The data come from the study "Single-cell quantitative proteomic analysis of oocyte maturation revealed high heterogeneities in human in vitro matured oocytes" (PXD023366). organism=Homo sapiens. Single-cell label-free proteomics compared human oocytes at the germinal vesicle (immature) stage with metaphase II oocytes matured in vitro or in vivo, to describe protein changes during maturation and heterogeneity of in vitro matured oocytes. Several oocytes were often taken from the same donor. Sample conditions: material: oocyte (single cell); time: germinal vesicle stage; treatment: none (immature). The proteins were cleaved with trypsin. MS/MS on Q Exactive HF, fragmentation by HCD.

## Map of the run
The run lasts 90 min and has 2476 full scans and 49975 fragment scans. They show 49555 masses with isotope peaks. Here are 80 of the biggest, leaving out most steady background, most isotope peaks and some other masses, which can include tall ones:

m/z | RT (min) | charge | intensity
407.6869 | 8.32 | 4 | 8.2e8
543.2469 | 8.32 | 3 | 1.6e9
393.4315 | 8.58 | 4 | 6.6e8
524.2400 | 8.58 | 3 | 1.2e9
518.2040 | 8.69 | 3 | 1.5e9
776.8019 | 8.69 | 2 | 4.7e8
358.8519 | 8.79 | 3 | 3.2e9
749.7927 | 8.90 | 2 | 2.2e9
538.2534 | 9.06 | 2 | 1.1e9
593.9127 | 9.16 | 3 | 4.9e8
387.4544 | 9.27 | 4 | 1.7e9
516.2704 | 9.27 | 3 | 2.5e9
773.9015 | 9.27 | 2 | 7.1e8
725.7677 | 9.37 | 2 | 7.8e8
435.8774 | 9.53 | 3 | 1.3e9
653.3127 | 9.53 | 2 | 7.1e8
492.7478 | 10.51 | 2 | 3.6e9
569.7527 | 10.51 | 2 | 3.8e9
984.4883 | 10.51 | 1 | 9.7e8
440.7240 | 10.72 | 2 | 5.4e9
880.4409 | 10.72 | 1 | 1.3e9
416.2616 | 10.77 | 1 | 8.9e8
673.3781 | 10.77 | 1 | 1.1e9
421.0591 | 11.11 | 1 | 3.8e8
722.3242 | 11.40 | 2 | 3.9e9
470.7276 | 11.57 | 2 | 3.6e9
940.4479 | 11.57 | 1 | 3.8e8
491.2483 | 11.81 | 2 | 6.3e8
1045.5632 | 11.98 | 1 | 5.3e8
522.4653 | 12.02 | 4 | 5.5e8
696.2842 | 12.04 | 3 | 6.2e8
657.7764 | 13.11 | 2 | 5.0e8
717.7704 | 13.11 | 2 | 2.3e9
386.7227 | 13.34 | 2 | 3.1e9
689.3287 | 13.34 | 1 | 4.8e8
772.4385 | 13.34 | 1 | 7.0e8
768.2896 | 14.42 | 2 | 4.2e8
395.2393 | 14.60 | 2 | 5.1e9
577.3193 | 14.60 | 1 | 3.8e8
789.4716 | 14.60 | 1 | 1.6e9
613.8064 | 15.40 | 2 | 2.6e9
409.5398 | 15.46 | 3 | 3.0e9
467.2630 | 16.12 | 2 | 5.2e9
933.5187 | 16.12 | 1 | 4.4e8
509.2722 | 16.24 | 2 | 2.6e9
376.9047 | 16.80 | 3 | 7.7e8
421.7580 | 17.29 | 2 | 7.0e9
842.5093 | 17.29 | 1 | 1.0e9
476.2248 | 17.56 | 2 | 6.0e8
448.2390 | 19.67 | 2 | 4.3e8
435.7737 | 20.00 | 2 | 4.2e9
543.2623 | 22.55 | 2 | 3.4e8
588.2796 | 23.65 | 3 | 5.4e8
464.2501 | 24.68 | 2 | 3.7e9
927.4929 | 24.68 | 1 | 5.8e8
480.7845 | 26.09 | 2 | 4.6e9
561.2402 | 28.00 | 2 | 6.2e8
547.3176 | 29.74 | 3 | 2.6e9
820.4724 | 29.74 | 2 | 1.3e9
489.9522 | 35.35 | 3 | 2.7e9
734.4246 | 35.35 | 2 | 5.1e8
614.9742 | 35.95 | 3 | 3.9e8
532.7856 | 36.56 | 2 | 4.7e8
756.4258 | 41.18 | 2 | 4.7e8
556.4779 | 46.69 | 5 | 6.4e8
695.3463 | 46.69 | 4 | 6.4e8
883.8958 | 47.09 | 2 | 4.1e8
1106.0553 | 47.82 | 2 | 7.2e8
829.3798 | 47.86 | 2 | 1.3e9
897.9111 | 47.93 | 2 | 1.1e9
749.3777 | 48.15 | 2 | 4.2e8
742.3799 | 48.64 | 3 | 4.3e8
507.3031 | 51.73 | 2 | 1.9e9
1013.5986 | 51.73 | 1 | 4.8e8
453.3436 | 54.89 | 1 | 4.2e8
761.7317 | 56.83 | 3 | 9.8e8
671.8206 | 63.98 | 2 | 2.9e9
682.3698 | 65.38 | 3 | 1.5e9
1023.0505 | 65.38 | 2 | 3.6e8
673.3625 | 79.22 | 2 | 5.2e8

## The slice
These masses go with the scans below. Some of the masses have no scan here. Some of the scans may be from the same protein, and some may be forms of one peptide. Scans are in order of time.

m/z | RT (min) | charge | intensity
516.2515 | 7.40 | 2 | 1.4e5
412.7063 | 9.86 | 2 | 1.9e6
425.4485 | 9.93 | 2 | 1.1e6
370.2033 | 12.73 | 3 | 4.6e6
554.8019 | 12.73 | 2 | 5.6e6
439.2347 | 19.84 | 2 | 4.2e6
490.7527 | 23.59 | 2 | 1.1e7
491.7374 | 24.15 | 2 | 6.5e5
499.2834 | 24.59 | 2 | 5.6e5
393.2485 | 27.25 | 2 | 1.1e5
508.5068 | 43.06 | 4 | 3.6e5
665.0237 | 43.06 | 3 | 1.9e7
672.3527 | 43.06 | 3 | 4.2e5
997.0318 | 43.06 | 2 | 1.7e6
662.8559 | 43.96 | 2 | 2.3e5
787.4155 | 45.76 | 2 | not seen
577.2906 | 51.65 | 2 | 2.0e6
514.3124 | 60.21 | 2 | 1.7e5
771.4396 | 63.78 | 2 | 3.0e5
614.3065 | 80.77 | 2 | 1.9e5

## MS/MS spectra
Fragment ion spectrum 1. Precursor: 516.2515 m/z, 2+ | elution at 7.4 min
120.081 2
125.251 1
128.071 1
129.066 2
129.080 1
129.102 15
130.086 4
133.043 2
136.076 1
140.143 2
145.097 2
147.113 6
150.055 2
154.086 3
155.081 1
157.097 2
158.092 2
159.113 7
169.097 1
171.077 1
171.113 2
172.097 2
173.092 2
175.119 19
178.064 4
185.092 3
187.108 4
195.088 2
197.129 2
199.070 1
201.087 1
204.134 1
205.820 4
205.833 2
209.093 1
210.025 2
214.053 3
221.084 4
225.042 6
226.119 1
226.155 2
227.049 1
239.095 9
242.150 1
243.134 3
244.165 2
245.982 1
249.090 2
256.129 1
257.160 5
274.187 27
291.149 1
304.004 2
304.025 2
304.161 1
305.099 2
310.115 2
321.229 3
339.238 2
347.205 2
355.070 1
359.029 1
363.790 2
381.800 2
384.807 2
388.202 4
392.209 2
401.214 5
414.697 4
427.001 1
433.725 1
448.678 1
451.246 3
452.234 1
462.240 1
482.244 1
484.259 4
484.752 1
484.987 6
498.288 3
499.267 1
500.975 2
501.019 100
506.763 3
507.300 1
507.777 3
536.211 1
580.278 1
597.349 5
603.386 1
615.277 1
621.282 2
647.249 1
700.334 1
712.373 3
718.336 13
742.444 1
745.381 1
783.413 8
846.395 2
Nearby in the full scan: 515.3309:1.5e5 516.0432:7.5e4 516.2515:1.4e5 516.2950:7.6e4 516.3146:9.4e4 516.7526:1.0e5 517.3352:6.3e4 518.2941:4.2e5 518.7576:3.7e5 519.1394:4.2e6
Best candidate: TM[+15.9949]ADLHTAR
Probability: 90%
Protein: Tax1-binding protein 1 (TAX1BP1, Q86VP1)
Assigned peaks: y1 175.12, y7 783.41, y5 597.35, y4 484.26, b2-64 185.09, y6 712.37, y1-17 158.09, b2 249.09, y3 347.21, y7^2+ 392.21, b3-64 256.13

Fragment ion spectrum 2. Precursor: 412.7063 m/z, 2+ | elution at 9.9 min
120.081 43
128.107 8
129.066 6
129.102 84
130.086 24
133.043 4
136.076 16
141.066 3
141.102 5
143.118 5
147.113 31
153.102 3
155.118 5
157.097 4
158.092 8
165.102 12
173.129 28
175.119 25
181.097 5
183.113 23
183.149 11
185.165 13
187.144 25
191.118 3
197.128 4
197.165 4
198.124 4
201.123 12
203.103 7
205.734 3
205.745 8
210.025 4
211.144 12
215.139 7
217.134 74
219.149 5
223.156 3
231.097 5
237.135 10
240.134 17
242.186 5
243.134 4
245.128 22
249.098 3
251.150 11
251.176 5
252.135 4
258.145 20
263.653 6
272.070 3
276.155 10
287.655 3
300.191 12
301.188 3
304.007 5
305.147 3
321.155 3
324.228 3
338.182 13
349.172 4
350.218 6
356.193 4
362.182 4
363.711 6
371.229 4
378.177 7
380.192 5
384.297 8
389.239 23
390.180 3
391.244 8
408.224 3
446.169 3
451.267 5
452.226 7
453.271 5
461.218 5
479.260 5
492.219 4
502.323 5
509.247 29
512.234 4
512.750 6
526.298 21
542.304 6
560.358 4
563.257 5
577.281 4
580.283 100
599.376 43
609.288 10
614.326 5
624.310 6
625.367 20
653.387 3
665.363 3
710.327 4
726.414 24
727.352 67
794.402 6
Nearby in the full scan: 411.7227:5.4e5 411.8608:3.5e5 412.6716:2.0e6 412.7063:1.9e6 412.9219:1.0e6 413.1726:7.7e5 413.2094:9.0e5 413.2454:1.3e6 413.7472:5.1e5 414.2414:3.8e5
Best candidate: PFAGGGYR
Probability: 99%
Protein: NSFL1 cofactor p47 (NSFL1C, Q9UNZ2)
Assigned peaks: y6 580.28, a2 217.13, y7 727.35, immonium F 120.08, y5 509.25, y1 175.12, b2 245.13, immonium Y 136.08, y2 338.18, y1-17 158.09, y3-17 378.18, y4 452.23, y6-17 563.26, y7-17 710.33, y5-17 492.22, y2-17 321.16

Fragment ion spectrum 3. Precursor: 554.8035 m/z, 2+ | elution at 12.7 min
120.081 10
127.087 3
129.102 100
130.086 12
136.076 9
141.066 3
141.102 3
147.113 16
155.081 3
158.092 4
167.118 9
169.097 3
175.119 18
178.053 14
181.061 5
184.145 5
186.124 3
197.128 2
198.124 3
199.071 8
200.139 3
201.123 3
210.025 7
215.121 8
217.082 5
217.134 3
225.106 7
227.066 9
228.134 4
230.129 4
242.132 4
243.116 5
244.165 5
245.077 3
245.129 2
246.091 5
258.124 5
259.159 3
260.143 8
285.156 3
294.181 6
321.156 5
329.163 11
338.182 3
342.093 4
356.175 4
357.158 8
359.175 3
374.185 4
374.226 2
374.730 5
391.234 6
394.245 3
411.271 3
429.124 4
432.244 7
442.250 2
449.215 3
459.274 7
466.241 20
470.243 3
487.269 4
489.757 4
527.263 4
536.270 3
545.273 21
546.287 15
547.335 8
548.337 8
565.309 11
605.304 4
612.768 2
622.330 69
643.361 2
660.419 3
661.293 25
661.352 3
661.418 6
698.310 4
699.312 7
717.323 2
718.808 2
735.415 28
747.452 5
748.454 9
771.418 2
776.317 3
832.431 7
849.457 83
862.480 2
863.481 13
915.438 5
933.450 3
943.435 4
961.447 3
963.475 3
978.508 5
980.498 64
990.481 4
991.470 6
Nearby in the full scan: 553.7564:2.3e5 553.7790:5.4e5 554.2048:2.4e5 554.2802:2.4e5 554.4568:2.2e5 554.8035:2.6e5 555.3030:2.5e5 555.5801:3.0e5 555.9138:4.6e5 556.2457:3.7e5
Best candidate: KMNLGVGAYR
Probability: 99%
Protein: Aspartate aminotransferase, mitochondrial (GOT2, P00505)
Assigned peaks: y8 849.46, y6 622.33, y9 980.50, y7 735.42, y4 466.24, y1 175.12, precursor-17^2+ 546.29, y5 565.31, immonium Y 136.08, b3-17 357.16, b2 260.14, y8-17 832.43, a4 459.27, y2-17 321.16, internal MN 246.09, b2-17 243.12, b3 374.19, b4 487.27, y6-17 605.30, y1-17 158.09, b2-18 242.13, b3-18 356.18, internal NL 228.13, b5-17 527.26, b4-17 470.24, y4-17 449.22, internal NLG 285.16, internal NL-28 200.14, y2 338.18, internal MNL 359.18, y9-17 963.48, b6 643.36, b8 771.42
Another precursor seems to contribute: EDDSIRPFK (2+, m/z 553.78): y1 147.11, b2 245.08, y2 294.18, y3 391.23, y4 547.34, y5 660.42, y6 747.45, y7 862.48

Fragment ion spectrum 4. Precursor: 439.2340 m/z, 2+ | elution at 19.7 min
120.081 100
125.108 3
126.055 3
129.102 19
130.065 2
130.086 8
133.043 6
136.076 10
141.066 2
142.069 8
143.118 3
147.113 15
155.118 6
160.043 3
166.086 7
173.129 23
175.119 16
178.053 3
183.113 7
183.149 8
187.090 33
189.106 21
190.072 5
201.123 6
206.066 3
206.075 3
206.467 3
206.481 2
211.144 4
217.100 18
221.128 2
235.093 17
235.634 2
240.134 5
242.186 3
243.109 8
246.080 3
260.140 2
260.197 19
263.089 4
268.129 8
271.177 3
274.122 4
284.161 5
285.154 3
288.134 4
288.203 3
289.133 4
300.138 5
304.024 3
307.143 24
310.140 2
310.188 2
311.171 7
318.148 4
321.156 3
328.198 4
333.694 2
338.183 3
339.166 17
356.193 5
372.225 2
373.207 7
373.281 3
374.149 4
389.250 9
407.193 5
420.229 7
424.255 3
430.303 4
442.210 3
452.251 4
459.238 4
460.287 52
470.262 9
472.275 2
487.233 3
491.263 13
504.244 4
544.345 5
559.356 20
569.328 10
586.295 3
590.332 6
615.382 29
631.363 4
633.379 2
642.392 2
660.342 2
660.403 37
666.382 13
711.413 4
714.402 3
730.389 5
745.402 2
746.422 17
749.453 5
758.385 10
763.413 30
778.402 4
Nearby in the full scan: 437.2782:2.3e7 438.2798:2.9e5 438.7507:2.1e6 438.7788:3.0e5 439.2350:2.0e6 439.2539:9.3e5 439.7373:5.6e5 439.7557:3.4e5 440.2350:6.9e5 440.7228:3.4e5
Best candidate: MMANGILK
Probability: 90%
Protein: Adenosylhomocysteinase (AHCY, P23526)
Assigned peaks: y6 615.38, y1-18 129.10, y2 260.20, y7 746.42, a2 235.09, y1 147.11, y1-17 130.09, y5 544.35, b2 263.09, y4 430.30, y2-18 242.19, y3 373.28

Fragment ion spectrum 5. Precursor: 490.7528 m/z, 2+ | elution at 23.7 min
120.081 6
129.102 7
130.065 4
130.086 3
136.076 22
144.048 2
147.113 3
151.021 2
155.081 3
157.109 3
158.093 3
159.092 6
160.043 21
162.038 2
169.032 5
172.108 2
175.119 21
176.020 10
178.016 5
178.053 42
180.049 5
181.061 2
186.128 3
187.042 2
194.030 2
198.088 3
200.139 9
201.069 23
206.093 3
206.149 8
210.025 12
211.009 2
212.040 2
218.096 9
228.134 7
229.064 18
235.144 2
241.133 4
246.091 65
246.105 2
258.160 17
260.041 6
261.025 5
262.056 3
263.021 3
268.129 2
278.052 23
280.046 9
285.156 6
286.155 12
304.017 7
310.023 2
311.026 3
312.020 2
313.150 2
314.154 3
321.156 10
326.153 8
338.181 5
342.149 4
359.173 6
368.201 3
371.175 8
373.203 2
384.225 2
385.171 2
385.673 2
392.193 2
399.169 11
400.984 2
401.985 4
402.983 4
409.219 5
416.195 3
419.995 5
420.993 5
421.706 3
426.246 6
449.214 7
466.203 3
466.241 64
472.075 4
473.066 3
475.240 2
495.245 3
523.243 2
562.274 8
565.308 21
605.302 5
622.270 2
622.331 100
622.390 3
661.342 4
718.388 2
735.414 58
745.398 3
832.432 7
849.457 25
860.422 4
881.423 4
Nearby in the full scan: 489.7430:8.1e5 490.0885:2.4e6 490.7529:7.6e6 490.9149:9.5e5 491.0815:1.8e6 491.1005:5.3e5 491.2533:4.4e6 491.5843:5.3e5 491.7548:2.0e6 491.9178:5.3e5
Against scan 3, the neutral mass is about 128.10 Da lighter. Shared peaks include that scan's y1, y2, y4, y5, y6, y7 and y8. Moved by the same mass: scan 3's b3 to 246.09 (b2 here), b4 to 359.17 (b3 here).
Best candidate: MNLGVGAYR
Probability: 99%
Protein: Aspartate aminotransferase, mitochondrial (GOT2, P00505)
Assigned peaks: y6 622.33, b2 246.09, y4 466.24, y7 735.41, y8 849.46, immonium Y 136.08, y5 565.31, y1 175.12, b2-17 229.06, b4-17 399.17, y2-17 321.16, internal NL-28 200.14, a2 218.10, y8-17 832.43, internal NL 228.13, y4-17 449.21, b3 359.17, internal NLG 285.16, y3 409.22, y6-17 605.30, y2 338.18, b3-17 342.15, b4 416.20, y1-17 158.09, y1-18 157.11, y7-17 718.39, y3-17 392.19, internal NLGV 384.23

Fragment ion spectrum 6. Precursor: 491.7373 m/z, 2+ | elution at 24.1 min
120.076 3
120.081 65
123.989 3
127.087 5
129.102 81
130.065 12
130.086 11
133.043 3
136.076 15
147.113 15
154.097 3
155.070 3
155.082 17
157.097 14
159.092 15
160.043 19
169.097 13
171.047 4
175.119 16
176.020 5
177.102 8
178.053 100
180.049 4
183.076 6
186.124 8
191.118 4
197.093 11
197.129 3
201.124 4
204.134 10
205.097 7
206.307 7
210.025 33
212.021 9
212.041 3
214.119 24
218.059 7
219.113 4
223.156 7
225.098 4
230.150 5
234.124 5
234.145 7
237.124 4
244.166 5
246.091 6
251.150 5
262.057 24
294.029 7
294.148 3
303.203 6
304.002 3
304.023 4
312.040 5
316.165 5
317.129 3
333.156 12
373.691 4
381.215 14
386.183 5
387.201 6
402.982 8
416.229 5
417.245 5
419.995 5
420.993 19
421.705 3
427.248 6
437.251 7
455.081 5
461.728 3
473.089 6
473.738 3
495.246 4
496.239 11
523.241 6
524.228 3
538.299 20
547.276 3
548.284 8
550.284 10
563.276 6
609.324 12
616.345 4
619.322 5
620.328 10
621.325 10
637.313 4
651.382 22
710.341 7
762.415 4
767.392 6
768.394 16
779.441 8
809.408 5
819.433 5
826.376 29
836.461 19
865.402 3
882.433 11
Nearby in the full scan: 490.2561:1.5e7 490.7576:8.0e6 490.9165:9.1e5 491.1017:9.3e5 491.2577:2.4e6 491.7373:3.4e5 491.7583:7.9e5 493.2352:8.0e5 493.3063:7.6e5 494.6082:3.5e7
Best candidate: GVGC[+57.0215]LDFSK
Probability: 99%
Protein: Echinoderm microtubule-associated protein-like 4 (EML4, Q9HC35)
Assigned peaks: a2 129.10, immonium F 120.08, y7 826.38, b3 214.12, y1 147.11, y3 381.22, b2 157.10, y5 609.32, y4 496.24, y1-17 130.09, a3 186.12, y2 234.15, immonium C(cam) 133.04, internal VGC[+57.0215] 317.13
Another precursor seems to contribute: FGQLTYVR (2+, m/z 492.27): y1 175.12, b2 205.10, b3 333.16, y3 437.25, y4 538.30, y5 651.38, y6 779.44, y7 836.46

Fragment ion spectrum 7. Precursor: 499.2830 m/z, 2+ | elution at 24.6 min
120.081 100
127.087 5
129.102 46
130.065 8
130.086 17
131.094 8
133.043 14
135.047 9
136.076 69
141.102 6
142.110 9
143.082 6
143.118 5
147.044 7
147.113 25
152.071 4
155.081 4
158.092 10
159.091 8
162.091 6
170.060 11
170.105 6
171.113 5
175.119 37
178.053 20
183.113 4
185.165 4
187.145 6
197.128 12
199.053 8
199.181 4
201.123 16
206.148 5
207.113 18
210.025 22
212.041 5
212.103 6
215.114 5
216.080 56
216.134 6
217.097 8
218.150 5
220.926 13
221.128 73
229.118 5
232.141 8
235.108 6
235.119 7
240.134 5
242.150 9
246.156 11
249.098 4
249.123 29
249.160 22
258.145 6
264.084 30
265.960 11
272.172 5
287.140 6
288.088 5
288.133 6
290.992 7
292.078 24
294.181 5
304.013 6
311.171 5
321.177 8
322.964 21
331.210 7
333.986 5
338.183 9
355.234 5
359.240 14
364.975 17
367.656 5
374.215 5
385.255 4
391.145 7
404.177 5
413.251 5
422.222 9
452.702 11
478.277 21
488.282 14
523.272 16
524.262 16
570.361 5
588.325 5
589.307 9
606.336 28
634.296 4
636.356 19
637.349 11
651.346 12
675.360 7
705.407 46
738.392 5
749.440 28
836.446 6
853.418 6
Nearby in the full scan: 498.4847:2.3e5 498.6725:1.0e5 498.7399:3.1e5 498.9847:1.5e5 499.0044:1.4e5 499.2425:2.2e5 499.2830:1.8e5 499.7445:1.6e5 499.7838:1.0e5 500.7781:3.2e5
Best candidate: TFLLTTSSK
Probability: 99%
Protein: Tax1-binding protein 1 (TAX1BP1, Q86VP1)
Assigned peaks: immonium F 120.08, a2 221.13, y1-18 129.10, b2 249.12, y7 749.44, y1 147.11, y6 636.36, y1-17 130.09, y5 523.27, y4 422.22, y3 321.18, y2-18 216.13
Another precursor seems to contribute: C[+57.0215]MVQFVGR (2+, m/z 498.74): y1 175.12, y2 232.14, b2 292.08, y3 331.21, b3 391.15, y4 478.28, y5 606.34, y6 705.41, y7 836.45

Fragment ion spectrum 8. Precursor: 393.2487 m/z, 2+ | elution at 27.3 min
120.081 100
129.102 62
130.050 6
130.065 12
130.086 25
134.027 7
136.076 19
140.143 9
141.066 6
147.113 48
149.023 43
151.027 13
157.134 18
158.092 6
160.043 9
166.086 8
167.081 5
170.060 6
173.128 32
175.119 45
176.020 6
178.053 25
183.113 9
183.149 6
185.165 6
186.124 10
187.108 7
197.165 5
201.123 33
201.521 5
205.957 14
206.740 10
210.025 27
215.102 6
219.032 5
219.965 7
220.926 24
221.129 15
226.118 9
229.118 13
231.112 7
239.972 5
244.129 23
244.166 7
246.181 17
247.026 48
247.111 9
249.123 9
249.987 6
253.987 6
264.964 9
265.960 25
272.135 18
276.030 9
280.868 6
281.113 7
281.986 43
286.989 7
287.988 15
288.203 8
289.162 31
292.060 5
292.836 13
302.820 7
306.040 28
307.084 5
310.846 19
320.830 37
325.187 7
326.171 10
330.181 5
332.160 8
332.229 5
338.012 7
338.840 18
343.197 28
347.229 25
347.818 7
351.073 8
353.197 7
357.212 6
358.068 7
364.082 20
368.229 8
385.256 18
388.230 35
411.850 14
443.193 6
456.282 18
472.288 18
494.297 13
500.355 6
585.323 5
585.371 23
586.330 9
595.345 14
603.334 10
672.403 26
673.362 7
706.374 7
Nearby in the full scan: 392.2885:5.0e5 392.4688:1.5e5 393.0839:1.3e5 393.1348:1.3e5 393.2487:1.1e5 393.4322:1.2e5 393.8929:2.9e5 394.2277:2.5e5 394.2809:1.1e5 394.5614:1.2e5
Best candidate: LSLSPLR
Probability: 90%
Protein: Microtubule-associated protein 1S (MAP1S, Q66K74)
Assigned peaks: y1 175.12, b2 201.12, a2 173.13, y6 672.40, y5 585.37, y3 385.26, y4 472.29, b2-18 183.11, y2 288.20, y3-17 368.23, y1-17 158.09

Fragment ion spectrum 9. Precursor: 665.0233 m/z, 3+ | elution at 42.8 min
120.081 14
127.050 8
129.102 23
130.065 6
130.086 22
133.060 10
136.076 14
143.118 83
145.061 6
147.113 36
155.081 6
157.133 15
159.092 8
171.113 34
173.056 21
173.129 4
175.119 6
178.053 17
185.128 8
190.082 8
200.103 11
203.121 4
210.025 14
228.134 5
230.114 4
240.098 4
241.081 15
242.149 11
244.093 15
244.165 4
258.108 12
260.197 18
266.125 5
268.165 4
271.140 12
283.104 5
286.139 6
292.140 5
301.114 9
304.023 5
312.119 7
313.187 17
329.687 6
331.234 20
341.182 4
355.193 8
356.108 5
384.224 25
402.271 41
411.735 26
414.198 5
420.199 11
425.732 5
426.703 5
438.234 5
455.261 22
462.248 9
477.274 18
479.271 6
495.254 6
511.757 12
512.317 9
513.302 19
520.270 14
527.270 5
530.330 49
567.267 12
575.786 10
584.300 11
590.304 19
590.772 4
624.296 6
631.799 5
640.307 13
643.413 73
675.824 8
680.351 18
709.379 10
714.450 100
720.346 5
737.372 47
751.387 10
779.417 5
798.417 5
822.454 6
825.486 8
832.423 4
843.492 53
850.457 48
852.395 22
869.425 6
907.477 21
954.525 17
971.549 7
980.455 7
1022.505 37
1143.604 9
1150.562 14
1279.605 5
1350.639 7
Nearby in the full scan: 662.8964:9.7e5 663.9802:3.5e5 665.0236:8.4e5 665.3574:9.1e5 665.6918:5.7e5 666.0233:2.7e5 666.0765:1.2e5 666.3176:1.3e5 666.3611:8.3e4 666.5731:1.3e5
Best candidate: AVGPHQFLGDQEAIQAAIK
Probability: 99%
Protein: Bisphosphoglycerate mutase (BPGM, P07738)
Assigned peaks: y7 714.45, a2 143.12, y6 643.41, y8 843.49, y5 530.33, b8 850.46, b7 737.37, y4 402.27, b10 1022.51, y1 147.11, b2 171.11, internal AIQA 384.22, y1-18 129.10, y1-17 130.09, internal GD 173.06, b9 907.48, y3 331.23, b6 590.30, y5-17 513.30, y2 260.20, internal PHQFLG 680.35, y9-18^2+ 477.27, y9-17 954.53, internal AIQ 313.19, internal DQ 244.09, internal AI-28 157.13, immonium F 120.08, b11 1150.56, b12^2+ 640.31, b10^2+ 511.76, internal QAA 271.14, internal QE 258.11, b11-17^2+ 567.27, internal GPHQ 420.20, internal QA 200.10, internal IQ 242.15, a7 709.38, b11^2+ 575.79, b5 462.25, internal GDQ 301.11, y11 1143.60, internal AI 185.13, y8-18 825.49, b13^2+ 675.82, y9 971.55, b13 1350.64, internal GD-28 145.06, internal LGD 286.14, internal GP 155.08, internal GPH 292.14, internal HQ 266.13, b7-17 720.35, b3 228.13, b8^2+ 425.73, b12 1279.61, internal LGDQ 414.20, b12-17^2+ 631.80, internal QE-28 230.11, internal QE-18 240.10

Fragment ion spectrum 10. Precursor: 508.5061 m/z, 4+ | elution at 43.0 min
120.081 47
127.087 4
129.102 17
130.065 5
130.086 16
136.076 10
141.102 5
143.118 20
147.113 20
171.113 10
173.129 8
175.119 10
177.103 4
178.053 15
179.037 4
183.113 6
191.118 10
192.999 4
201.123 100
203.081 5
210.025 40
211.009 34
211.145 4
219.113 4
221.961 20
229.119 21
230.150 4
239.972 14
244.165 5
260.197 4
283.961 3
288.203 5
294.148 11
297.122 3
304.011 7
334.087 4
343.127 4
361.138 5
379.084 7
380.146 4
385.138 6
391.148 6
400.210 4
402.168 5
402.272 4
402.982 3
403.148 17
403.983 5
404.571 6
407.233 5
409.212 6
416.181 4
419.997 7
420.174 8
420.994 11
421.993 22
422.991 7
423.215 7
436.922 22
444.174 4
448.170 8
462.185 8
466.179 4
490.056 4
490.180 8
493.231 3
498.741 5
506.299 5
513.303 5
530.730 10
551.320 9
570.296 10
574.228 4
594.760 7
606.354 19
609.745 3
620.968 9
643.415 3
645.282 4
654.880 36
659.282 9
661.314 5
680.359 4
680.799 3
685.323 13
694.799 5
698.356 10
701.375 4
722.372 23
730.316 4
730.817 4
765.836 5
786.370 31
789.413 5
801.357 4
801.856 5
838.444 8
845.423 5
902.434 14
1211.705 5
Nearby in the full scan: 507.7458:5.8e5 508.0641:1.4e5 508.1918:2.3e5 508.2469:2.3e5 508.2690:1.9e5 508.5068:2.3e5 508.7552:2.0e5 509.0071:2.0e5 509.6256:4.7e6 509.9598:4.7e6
Compared with scan 9, this peptide measures about 37.95 Da heavier. Shared peaks include scan 9's b2, y1, y2, y4 and y6. Shifted by that mass, divided by the ion's charge: scan 9's b10^2+ to 530.73, b11^2+ to 594.76, b12^2+ to 659.28, b13^2+ to 694.80.
Best candidate: AVGPHQFLGDQEAIQAAIK with a calcium ion in place of two protons (+37.947 Da) (unlocalised)
Probability: 75%
Protein: Bisphosphoglycerate mutase (BPGM, P07738), if the peptide is right
Assigned peaks: immonium F 120.08, a2 143.12, y1 147.11, y1-18 129.10, y1-17 130.09, y16^2+ 902.43, b10^2+ 530.73, b2 171.11, y17^3+ 620.97, b12^2+ 659.28, b11^2+ 594.76, b13^2+ 694.80, y5-17 513.30, y2 260.20, y4 402.27, y6 643.42

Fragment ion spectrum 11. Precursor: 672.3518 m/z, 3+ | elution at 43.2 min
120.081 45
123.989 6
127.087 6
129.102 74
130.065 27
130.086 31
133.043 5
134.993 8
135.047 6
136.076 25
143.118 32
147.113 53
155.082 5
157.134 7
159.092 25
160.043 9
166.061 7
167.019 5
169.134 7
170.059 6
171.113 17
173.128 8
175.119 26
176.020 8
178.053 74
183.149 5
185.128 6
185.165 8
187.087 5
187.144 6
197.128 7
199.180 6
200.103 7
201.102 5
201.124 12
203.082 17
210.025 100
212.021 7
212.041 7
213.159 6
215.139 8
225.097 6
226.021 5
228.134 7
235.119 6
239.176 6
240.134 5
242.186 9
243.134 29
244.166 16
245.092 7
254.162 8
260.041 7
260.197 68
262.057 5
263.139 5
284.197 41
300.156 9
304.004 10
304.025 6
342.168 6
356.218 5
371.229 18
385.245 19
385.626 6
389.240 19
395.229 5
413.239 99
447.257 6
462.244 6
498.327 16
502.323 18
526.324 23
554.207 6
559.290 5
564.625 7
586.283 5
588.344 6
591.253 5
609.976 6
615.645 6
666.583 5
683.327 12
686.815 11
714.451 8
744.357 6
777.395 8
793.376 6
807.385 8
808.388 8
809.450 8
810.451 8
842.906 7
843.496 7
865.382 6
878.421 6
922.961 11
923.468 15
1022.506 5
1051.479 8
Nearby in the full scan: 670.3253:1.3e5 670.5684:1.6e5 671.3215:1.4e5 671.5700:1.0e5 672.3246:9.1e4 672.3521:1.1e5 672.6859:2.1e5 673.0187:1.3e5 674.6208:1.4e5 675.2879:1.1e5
Compared with scan 9, this peptide measures about 21.99 Da heavier. Shared peaks include scan 9's b2, b3, b5, b10, y1, y2 and y7. Shifted by that mass, divided by the ion's charge: that scan's b13^2+ to 686.82.
Best candidate: AVGPHQFLGDQEAIQAAIK + a sodium ion in place of a proton (+21.982 Da) (site open)
Probability: 90%
Protein: Bisphosphoglycerate mutase (BPGM, P07738)
Assigned peaks: y1-18 129.10, y2 260.20, y1 147.11, immonium F 120.08, a2 143.12, y1-17 130.09, y4-17 385.25, b2 171.11, y17^2+ isotope 923.47, y17^2+ 922.96, b13^2+ 686.82, y2-18 242.19, b15^2+ 807.39, y14^2+ 777.40, y7 714.45, b16^2+ 842.91, b3 228.13, y17^3+ 615.65, b5 462.24, b17^2+ 878.42, b10 1022.51

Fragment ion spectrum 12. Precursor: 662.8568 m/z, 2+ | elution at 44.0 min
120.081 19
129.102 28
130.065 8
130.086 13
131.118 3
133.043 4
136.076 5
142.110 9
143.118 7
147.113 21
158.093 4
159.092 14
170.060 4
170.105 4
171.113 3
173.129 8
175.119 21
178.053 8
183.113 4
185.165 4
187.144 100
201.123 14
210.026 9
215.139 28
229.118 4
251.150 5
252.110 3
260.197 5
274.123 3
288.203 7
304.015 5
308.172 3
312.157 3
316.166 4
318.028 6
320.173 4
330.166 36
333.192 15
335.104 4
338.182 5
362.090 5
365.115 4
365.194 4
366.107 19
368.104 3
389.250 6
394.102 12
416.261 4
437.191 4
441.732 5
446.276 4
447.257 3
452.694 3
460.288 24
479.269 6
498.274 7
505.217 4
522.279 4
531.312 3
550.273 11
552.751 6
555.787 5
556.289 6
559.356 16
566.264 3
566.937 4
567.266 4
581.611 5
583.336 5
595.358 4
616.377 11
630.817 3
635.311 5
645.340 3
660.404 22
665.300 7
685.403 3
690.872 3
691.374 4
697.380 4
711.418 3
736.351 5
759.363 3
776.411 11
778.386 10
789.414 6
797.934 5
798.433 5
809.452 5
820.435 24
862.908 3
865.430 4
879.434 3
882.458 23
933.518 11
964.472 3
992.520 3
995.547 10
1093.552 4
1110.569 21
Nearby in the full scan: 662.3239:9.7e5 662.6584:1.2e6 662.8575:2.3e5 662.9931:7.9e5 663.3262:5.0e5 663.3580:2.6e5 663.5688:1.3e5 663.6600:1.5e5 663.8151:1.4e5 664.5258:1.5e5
Best candidate: TLDLGQNHLWK
Probability: 99%
Protein: Isoform 2 of NACHT, LRR and PYD domains-containing protein 7 (NLRP7, Q8WX94-2)
Assigned peaks: a2 187.14, b3 330.17, b2 215.14, y1-18 129.10, y7 882.46, y9 1110.57, y1 147.11, y2 333.19, immonium W 159.09, y1-17 130.09, y8 995.55, y8^2+ 498.27, y9^2+ isotope 556.29, y4 583.34, y9^2+ 555.79, y7^2+ 441.73, y3 446.28, y5 697.38, y7-17 865.43, internal GQNH 437.19, y9-17 1093.55, internal NHL 365.19, y2-17 316.17, b9 992.52, b3-18 312.16, b8 879.43

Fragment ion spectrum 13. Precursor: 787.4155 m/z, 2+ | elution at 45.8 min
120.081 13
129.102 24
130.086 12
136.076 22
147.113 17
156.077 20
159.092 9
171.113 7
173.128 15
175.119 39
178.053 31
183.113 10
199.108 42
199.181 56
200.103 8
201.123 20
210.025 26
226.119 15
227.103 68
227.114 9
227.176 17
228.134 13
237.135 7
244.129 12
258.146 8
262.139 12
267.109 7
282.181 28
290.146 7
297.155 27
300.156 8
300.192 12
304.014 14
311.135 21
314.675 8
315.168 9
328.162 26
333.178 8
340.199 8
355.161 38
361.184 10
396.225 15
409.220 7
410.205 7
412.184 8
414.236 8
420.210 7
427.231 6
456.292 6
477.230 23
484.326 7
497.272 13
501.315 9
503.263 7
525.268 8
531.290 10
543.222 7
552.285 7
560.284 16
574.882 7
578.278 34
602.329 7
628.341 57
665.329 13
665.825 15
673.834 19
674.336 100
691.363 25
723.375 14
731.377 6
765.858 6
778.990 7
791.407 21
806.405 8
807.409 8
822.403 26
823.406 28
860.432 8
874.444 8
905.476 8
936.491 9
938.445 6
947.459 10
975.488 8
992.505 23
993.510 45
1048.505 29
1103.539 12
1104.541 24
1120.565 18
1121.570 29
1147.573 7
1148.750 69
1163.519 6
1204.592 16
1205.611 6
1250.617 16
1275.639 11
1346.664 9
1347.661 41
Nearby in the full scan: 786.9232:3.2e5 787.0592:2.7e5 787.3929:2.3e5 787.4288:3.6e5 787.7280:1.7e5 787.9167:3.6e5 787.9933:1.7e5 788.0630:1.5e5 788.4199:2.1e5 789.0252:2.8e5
Best candidate: ILPEQGLMLTGSADK via the M+1 peak
Probability: 75%
Alternatives: ILPEQ[+0.9840]GLMLTGSADK, probability 10%
The 1 Da shift has two readings: isotope or deamidation.
Protein: Phospholipase A-2-activating protein (PLAA, Q9Y263)
Assigned peaks (top candidate): y7-17 674.34, a2 199.18, y10 isotope 993.51, y13 isotope 1347.66, internal PEQ 355.16, y6 578.28, y11 isotope 1121.57, y8 isotope 823.41, y8 822.40, y7 691.36, y11-17 isotope 1104.54, y1-18 129.10, y5 477.23, y10 992.51, y13^2+ 673.83, y11 1120.57, b2 227.18, y1 147.11, y2-18 244.13, y2 262.14, y11-17 1103.54, y1-17 130.09, y13 1346.66, y3-18 315.17, internal PEQGL 525.27, y3 333.18, internal PEQG 412.18, y10-17 975.49, y4 420.21

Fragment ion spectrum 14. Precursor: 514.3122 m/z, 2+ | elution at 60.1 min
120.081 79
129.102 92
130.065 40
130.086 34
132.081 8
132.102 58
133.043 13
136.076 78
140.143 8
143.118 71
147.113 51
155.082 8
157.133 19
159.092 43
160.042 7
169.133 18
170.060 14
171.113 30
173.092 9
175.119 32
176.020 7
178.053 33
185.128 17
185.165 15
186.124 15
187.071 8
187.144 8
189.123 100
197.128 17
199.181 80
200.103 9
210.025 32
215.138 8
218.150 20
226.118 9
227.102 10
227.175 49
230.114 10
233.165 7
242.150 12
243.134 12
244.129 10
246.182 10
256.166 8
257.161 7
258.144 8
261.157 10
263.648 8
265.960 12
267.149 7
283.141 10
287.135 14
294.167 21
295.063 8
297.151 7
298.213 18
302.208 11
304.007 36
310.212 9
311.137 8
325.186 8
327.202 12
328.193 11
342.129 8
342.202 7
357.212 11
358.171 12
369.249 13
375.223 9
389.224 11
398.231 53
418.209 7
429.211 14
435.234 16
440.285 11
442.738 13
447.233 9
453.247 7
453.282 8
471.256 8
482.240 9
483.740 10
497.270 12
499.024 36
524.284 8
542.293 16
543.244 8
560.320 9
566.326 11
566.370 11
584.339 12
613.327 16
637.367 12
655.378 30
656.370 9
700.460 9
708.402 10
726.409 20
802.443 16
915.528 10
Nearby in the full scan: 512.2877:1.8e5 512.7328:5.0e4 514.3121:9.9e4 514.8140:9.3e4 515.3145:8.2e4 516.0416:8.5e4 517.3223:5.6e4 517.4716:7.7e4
Best candidate: KEVNLAAAVI
Probability: 80%
Protein: Voltage-dependent calcium channel gamma-6 subunit (CACNG6, Q9BXT2), if the peptide is right
Assigned peaks: y1 132.10, b6 655.38, b7 726.41, b6-18 637.37, b5 584.34, b5-18 566.33, b6^2+ 328.19, b3 357.21, y3 302.21, b7-18 708.40, b4 471.26, b2 258.14, b4-18 453.25

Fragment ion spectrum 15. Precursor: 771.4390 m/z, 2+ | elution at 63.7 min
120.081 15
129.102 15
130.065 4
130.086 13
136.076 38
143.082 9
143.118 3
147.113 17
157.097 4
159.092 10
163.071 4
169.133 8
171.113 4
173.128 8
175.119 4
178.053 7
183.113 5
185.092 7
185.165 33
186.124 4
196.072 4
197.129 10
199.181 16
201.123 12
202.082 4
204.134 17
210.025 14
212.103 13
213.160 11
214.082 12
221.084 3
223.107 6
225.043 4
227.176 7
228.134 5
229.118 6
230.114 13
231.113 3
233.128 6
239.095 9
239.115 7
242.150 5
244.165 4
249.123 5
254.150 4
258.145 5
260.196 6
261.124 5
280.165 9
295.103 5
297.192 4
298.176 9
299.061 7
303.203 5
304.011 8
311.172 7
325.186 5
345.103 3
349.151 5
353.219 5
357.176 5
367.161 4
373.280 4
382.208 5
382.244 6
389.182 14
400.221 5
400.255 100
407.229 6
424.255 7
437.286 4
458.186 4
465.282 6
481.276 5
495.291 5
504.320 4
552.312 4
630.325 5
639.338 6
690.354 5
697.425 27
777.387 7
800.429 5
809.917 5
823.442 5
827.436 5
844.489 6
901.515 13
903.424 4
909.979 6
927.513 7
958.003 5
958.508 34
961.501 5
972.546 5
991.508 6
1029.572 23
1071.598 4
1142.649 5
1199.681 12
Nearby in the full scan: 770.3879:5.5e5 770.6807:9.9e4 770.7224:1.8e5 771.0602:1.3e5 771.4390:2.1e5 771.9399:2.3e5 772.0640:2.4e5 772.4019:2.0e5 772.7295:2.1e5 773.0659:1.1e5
Best candidate: AASLGLGAGFPSIPVGK
Probability: 99%
Protein: Protein LSM14 homolog B (LSM14B, Q9BX40)
Assigned peaks: y4 400.26, y7 697.43, y11 1029.57, y2 204.13, y1 147.11, immonium F 120.08, y1-18 129.10, internal GFPS 389.18, b3-18 212.10, b3 230.11, y9 901.52, y1-17 130.09, y13 1199.68, b2 143.08, internal PSI 298.18, internal PSI-18 280.17, y8 844.49, y4-18 382.24, y10 972.55, b4-18 325.19, y12 1142.65, internal LGA 242.15, b10-18 827.44, b6-18 495.29, internal GLG 228.13, internal SLG 258.15, y3 303.20, b5 400.22, b5-18 382.21, internal PVG 254.15, b7-18 552.31, y2-18 186.12

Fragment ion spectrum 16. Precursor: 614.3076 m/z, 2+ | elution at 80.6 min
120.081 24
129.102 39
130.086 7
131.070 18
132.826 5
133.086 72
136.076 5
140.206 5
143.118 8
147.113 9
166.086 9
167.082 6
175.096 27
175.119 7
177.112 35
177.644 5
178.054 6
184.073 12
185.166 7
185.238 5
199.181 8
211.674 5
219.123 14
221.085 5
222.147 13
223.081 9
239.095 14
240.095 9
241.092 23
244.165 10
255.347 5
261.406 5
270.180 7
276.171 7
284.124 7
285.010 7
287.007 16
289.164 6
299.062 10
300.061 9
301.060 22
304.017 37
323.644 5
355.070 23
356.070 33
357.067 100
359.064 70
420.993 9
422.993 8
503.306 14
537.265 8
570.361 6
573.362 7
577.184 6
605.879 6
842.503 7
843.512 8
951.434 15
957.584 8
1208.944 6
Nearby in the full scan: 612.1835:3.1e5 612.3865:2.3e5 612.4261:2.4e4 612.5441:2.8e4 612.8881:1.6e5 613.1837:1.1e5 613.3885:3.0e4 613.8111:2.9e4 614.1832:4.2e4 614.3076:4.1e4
Best candidate: unidentified

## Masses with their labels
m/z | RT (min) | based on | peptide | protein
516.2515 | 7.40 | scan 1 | TM[+15.9949]ADLHTAR | TAX1BP1
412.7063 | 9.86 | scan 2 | PFAGGGYR | NSFL1C
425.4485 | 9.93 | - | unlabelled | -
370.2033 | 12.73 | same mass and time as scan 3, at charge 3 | KMNLGVGAYR | GOT2
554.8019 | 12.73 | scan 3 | KMNLGVGAYR | GOT2
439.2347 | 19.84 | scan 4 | MMANGILK | AHCY
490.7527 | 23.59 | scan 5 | MNLGVGAYR | GOT2
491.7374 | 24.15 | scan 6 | GVGC[+57.0215]LDFSK | EML4
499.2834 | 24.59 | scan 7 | TFLLTTSSK | TAX1BP1
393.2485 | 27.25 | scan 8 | LSLSPLR | MAP1S
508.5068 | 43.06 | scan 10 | AVGPHQFLGDQEAIQAAIK with a calcium ion in place of two protons (+37.947 Da) (unlocalised) (uncertain) | BPGM, if the peptide is right
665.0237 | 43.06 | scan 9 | AVGPHQFLGDQEAIQAAIK | BPGM
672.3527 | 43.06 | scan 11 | AVGPHQFLGDQEAIQAAIK, carrying a sodium ion in place of a proton (+21.982 Da) at an undetermined site | BPGM
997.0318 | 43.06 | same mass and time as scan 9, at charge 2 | AVGPHQFLGDQEAIQAAIK | BPGM
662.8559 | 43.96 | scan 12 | TLDLGQNHLWK | NLRP7
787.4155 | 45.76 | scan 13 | ILPEQGLMLTGSADK via the M+1 peak (uncertain) | PLAA
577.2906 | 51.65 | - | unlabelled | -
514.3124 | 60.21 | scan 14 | KEVNLAAAVI (uncertain) | CACNG6, if the peptide is right
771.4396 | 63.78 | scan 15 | AASLGLGAGFPSIPVGK | LSM14B
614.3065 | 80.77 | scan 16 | unlabelled | -

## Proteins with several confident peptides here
- Scans 1 and 7: 2 peptides of Tax1-binding protein 1 (TAX1BP1, Q86VP1). These scans cover residues 338-346 and 387-395 of its 789 residues.
- Scans 3 and 5: 2 peptides of Aspartate aminotransferase, mitochondrial (GOT2, P00505). These scans cover residues 59-68 of its 430 residues.